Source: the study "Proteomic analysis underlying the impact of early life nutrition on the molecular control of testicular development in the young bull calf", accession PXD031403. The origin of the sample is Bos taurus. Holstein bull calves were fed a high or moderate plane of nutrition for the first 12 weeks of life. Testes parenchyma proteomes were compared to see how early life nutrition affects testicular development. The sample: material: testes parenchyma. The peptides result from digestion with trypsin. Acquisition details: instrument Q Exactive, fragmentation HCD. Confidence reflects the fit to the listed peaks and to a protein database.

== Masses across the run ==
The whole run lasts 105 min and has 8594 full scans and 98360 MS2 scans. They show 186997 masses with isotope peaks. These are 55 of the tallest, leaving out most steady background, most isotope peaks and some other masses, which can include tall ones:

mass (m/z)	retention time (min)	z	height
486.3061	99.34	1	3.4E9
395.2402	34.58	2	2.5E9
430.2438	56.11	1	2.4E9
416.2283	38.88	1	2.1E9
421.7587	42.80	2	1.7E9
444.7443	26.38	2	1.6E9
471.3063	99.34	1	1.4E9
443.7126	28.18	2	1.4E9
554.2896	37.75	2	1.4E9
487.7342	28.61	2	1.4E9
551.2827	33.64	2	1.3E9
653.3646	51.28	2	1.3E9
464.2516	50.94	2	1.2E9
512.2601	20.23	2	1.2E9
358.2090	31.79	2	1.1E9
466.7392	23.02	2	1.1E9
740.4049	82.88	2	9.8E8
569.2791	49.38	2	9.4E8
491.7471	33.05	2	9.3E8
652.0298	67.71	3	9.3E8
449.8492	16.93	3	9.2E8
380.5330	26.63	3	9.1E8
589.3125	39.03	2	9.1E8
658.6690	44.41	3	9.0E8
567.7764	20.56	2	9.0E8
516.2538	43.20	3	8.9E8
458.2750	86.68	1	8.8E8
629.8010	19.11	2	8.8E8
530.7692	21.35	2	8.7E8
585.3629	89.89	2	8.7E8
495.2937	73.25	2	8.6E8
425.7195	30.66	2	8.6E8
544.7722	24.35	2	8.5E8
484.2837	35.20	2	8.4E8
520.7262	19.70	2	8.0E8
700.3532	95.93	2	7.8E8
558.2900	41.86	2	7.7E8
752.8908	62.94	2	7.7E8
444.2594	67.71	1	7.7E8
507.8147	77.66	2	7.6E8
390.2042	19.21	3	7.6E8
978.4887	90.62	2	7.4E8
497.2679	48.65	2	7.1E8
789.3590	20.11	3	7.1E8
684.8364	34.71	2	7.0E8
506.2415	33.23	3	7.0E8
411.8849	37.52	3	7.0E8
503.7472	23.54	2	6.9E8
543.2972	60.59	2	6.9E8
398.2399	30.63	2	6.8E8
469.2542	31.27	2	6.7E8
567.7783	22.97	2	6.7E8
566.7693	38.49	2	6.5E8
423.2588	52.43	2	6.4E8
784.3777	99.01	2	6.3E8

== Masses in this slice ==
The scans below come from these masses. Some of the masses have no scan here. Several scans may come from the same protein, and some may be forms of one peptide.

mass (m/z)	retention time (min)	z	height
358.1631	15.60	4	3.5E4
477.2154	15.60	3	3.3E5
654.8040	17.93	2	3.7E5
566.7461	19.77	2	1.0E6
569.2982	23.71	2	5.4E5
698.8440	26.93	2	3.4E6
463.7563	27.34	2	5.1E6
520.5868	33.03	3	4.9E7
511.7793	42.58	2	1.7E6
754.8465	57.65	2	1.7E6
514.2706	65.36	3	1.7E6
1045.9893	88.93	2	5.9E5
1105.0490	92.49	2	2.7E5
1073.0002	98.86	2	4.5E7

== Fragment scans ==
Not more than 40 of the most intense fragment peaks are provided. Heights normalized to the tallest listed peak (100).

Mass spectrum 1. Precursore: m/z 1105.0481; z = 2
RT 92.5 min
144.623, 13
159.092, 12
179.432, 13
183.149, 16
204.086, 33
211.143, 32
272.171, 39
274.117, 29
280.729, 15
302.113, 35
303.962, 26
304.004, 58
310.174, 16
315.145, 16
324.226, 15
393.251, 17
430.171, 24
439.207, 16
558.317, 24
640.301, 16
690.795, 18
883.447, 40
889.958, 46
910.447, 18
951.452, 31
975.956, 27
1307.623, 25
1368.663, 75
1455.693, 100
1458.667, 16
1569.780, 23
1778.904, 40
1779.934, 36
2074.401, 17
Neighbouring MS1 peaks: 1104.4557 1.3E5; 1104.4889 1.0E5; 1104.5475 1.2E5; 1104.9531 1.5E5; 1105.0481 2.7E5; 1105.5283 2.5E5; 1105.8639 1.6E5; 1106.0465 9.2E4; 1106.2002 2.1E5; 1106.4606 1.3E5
Marked peaks: 310.174 y2 | 883.447 y7 | 1368.663 y12 | 1455.693 y13 | 1778.904 y16 | 889.958 y16++ | 302.113 b2 | 430.171 b3 | 640.301 b5 | 1307.623 b12-H2O | 274.117 a2 | 183.149 int(PL-CO) | 211.143 int(PL) | 315.145 int(WQ) | 324.226 int(PLI) | 159.092 imm. W
Top hit: DWQPLISPASTEPAYIEYK as its M+1 isotope 90%
Source protein: Disco interacting B (DIP2B, F1MLE1)

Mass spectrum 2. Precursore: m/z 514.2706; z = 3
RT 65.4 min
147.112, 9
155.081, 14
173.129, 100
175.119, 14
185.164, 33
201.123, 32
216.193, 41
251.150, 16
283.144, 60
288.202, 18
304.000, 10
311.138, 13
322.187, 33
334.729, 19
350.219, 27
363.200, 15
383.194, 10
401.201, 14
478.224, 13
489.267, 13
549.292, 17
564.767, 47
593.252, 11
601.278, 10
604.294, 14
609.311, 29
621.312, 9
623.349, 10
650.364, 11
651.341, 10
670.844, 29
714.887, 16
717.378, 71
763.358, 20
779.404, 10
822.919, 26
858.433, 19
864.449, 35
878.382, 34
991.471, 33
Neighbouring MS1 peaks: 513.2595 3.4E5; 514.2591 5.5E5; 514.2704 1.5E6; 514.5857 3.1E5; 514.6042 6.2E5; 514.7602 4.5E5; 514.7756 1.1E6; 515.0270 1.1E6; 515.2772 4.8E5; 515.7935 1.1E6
Marked peaks: 175.119 y1 | 363.200 y3 | 478.224 y4 | 593.252 y5 | 763.358 y7 | 878.382 y8 | 991.471 y9 | 564.767 y10++ | 621.312 y11++ | 670.844 y12++ | 201.123 b2 | 173.129 a2 | 350.219 int(VLH)
Top hit: TVVLHIDGLDDTSR 99%
Source protein: Armadillo repeat-containing protein 1 (ARMC1, Q3ZBE1)
Probable co-eluting peptide: YFLDNLDK, charge 2, m/z 514.26; its peaks: 147.112 y1 | 311.138 b2 | 489.267 y4 | 604.294 y5 | 717.378 y6 | 864.449 y7

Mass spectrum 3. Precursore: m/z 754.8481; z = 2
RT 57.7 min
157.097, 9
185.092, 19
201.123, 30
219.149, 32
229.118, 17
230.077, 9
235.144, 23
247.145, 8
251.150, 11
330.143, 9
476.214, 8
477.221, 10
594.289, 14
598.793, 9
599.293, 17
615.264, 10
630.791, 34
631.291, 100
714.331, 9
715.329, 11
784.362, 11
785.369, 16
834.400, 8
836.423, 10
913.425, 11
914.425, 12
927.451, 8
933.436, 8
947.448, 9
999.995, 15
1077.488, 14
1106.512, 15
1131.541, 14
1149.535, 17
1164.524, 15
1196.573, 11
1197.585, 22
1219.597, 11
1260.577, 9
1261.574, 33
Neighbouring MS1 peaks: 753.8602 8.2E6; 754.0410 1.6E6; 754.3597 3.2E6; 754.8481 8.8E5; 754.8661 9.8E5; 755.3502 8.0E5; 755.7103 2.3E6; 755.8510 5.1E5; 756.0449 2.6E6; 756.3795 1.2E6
Marked peaks: 477.221 y4 | 834.400 y7 | 1149.535 y10 | 229.118 b2 | 1131.541 y10-H2O | 913.425 b8-H2O | 201.123 a2 | 914.425 b8-H2O iso1
Top hit: DIMSDLQQTNSEK 90%
Source protein: Utrophin (UTRN, A0AAA9TJR2)

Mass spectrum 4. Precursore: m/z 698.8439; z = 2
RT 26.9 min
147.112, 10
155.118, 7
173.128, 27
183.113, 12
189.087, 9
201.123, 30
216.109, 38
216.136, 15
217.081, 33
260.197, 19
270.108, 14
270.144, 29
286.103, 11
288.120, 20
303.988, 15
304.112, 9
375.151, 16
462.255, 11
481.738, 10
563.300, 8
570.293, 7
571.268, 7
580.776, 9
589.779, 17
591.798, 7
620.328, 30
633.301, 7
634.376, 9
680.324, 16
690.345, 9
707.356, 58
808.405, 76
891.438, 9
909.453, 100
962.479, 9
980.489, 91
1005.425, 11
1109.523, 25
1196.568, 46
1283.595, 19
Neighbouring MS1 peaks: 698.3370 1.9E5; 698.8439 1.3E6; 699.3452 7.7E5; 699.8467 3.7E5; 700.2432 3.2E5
Marked peaks: 147.112 y1 | 260.197 y2 | 462.255 y4 | 563.300 y5 | 620.328 y6 | 707.356 y7 | 808.405 y8 | 909.453 y9 | 980.489 y10 | 1109.523 y11 | 1196.568 y12 | 1283.595 y13 | 201.123 b2 | 891.438 y9-H2O | 962.479 y10-H2O | 481.738 y10-H2O++ | 589.779 y12-H2O++ | 633.301 y13-H2O++ | 183.113 b2-H2O | 270.144 b3-H2O | 571.268 b6-H2O | 173.128 a2 | 189.087 int(TS) | 217.081 int(SE) | 270.108 int(SEA-H2O) | 286.103 int(SSE-H2O) | 288.120 int(SEA) | 304.112 int(SSE) | 375.151 int(SSEA)
Top hit: LSSEATTSGTSDLK 99%
Source protein: Phosphatase and actin regulator (PHACTR2, A0AAA9RUN2)

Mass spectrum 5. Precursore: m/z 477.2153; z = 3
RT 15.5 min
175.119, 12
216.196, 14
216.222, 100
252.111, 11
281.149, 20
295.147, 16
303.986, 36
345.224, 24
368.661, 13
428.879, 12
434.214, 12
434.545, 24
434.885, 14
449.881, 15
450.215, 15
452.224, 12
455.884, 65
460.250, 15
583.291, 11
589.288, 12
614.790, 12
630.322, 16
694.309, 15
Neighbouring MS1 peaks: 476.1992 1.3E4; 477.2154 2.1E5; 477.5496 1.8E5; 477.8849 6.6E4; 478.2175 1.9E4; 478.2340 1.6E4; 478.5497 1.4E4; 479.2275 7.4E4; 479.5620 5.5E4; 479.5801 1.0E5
Marked peaks: 175.119 y1 | 345.224 y3 | 460.250 y4 | 694.309 y6 | 252.111 b2 | 452.224 b4 | 589.288 b5 | 295.147 b5++ | 368.661 b6++ | 630.322 y6-CH4SO | 434.214 b4-H2O | 455.884 prec-CH4SO+++
Top hit: HNISHM[Oxidation]SM[Oxidation]DVAR 99%
Source protein: WD repeat and FYVE domain-containing protein 1 (WDFY1, Q2KIY3)

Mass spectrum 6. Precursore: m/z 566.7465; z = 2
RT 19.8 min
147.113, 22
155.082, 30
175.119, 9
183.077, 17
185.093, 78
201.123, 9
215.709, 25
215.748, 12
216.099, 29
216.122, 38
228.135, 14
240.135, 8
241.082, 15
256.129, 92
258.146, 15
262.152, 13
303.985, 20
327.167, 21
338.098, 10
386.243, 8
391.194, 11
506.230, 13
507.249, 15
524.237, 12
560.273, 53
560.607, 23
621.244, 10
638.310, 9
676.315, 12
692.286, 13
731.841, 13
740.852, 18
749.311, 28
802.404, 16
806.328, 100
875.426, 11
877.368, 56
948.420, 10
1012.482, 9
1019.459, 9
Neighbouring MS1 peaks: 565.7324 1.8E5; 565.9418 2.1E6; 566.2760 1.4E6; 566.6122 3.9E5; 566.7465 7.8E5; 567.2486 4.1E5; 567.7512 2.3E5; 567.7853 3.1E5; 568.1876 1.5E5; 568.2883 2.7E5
Marked peaks: 175.119 y1 | 262.152 y2 | 391.194 y3 | 621.244 y5 | 692.286 y6 | 749.311 y7 | 806.328 y8 | 877.368 y9 | 185.093 b2 | 256.129 b3 | 327.167 b4 | 228.135 a3
Top hit: [Acetyl]-AAAAGGADDESR 99%
Source protein: Ankyrin repeat domain-containing protein 54 (ANKRD54, Q1LZC5)

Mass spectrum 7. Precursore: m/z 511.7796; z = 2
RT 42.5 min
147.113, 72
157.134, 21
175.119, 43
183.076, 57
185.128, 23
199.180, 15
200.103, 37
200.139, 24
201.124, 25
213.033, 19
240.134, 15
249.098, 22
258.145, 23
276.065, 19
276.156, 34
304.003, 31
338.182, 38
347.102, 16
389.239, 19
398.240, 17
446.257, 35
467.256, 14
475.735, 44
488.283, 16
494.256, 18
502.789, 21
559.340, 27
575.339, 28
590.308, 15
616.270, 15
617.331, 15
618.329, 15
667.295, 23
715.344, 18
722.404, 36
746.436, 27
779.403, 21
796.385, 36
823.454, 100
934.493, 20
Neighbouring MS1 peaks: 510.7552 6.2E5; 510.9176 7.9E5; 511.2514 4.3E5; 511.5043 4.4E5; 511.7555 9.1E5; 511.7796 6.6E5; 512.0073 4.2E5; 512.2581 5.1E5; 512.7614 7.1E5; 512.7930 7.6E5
Marked peaks: 147.113 y1 | 276.156 y2 | 389.239 y3 | 446.257 y4 | 559.340 y5 | 722.404 y6 | 823.454 y7 | 200.103 b2 | 258.145 y2-H2O | 934.493 y8-NH3 | 467.256 y8-H2O++ | 183.076 b2-NH3
Top hit: AQTYLGIEK 99%
Source protein: Utrophin (UTRN, A0AAA9TJR2)

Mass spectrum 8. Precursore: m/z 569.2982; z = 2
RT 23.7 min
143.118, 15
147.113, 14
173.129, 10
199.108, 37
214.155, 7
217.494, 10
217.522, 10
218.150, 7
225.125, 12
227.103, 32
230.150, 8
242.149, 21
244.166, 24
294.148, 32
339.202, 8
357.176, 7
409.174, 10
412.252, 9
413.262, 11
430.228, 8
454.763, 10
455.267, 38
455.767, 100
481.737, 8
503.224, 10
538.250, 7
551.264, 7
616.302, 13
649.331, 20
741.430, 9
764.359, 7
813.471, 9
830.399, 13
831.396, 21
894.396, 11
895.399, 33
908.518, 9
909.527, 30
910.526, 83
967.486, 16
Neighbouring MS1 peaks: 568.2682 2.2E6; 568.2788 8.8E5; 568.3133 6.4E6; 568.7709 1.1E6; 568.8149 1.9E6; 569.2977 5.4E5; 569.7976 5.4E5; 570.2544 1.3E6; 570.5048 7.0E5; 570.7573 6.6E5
Marked peaks: 147.113 y1 | 218.150 y2 | 430.228 y4 | 242.149 b2 | 225.125 b2-NH3 | 214.155 a2
Top hit: QLEIHSPDAK 55%
Source protein: Syntrophin beta 1 (SNTB1, F1MDV3), if the peptide is right

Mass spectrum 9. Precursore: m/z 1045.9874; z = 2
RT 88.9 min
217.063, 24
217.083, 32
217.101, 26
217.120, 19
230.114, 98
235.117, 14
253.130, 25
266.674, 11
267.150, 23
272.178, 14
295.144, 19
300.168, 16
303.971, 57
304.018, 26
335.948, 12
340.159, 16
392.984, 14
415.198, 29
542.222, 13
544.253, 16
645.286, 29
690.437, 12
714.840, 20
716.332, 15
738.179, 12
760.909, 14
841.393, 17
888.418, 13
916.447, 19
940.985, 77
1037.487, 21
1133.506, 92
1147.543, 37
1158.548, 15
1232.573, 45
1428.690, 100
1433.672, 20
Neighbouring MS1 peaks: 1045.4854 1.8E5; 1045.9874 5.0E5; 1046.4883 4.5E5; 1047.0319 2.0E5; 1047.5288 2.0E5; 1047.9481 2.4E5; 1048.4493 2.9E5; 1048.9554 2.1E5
Marked peaks: 253.130 y2 | 340.159 y3 | 544.253 y5 | 716.332 y7 | 916.447 y9 | 1133.506 y11 | 1232.573 y12 | 1428.690 y14 | 714.840 y14++ | 300.168 b2 | 415.198 b3 | 235.117 y2-H2O | 841.393 b7-H2O | 272.178 a2 | 1037.487 prec-NH3++ | 230.114 int(ATG)
Top hit: IWDM[Oxidation]TPVVGC[Carbamidomethyl]SLATGFSPH 99%
Source protein: WD repeat and FYVE domain-containing protein 1 (WDFY1, Q2KIY3)

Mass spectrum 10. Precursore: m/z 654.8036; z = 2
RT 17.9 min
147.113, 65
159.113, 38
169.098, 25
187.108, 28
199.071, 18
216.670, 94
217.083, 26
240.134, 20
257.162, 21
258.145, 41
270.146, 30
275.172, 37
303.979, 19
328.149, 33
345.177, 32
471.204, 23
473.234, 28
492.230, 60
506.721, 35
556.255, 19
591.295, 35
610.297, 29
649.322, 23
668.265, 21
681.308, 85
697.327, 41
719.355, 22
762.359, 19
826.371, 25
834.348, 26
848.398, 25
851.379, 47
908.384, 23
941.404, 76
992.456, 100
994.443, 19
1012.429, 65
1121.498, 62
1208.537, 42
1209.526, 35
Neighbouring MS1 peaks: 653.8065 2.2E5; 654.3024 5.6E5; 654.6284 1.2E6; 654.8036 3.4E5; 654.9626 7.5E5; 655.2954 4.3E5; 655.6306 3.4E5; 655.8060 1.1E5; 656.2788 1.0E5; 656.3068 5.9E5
Marked peaks: 147.113 y1 | 492.230 y4 | 591.295 y5 | 719.355 y6 | 848.398 y7 | 992.456 y9 | 1121.498 y10 | 1208.537 y11 | 187.108 b2 | 258.145 y2-H2O | 169.098 b2-H2O | 159.113 a2
Top hit: VSEGSEQVSEEK as its M+1 isotope 99%
Source protein: Zinc finger E-box-binding homeobox 1 (ZEB1, F1N264)

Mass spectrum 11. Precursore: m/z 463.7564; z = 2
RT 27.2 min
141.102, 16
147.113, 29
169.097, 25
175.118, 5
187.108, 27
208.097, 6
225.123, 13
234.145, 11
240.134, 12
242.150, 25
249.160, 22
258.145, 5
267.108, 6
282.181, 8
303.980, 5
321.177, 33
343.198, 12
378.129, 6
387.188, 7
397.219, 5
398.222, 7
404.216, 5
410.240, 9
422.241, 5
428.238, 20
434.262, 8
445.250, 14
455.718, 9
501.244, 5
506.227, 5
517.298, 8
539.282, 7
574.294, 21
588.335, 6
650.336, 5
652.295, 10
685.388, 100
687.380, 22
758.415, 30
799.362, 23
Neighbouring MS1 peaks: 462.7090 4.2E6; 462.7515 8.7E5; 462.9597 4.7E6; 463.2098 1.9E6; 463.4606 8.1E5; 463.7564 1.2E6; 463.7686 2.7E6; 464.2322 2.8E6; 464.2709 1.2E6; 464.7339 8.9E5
Marked peaks: 175.118 y1 | 445.250 y5 | 574.294 y6 | 687.380 y7 | 758.415 y8 | 428.238 y9++ | 169.097 b2 | 240.134 b3 | 141.102 a2 | 282.181 int(PAL)
Top hit: APALEAAGAR 99%
Source protein: Transmembrane protein 157 (FAM174A, G3MYS9)
Probable co-eluting peptide: KFDDFQK, charge 2, m/z 464.23; its peaks: 147.113 y1 | 422.241 y3 | 506.227 b4 | 652.295 y5 | 799.362 y6

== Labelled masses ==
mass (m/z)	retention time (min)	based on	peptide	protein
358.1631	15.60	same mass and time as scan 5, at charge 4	HNISHM[Oxidation]SM[Oxidation]DVAR	WDFY1
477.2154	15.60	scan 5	HNISHM[Oxidation]SM[Oxidation]DVAR	WDFY1
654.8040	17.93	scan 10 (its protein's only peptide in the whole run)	VSEGSEQVSEEK as its M+1 isotope	ZEB1 (rests on one peptide)
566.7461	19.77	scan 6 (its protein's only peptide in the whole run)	[Acetyl]-AAAAGGADDESR	ANKRD54 (rests on one peptide)
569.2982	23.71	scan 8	QLEIHSPDAK (uncertain)	SNTB1, if the peptide is right
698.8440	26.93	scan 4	LSSEATTSGTSDLK	PHACTR2
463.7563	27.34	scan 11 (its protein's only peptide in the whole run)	APALEAAGAR	FAM174A (rests on one peptide)
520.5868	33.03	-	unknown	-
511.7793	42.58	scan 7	AQTYLGIEK	UTRN
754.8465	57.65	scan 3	DIMSDLQQTNSEK	UTRN
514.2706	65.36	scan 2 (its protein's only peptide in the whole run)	TVVLHIDGLDDTSR	ARMC1 (rests on one peptide)
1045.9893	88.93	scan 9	IWDM[Oxidation]TPVVGC[Carbamidomethyl]SLATGFSPH	WDFY1
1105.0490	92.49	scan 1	DWQPLISPASTEPAYIEYK as its M+1 isotope	DIP2B
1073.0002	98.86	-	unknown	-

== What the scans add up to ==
- Scans 3 and 7: 2 peptides of Utrophin (UTRN, A0AAA9TJR2). These scans cover residues 147-159 and 223-231 of its 3439 residues.
- Scans 5 and 9: 2 peptides of WD repeat and FYVE domain-containing protein 1 (WDFY1, Q2KIY3). These scans cover residues 367-378 and 392-410 of its 410 residues.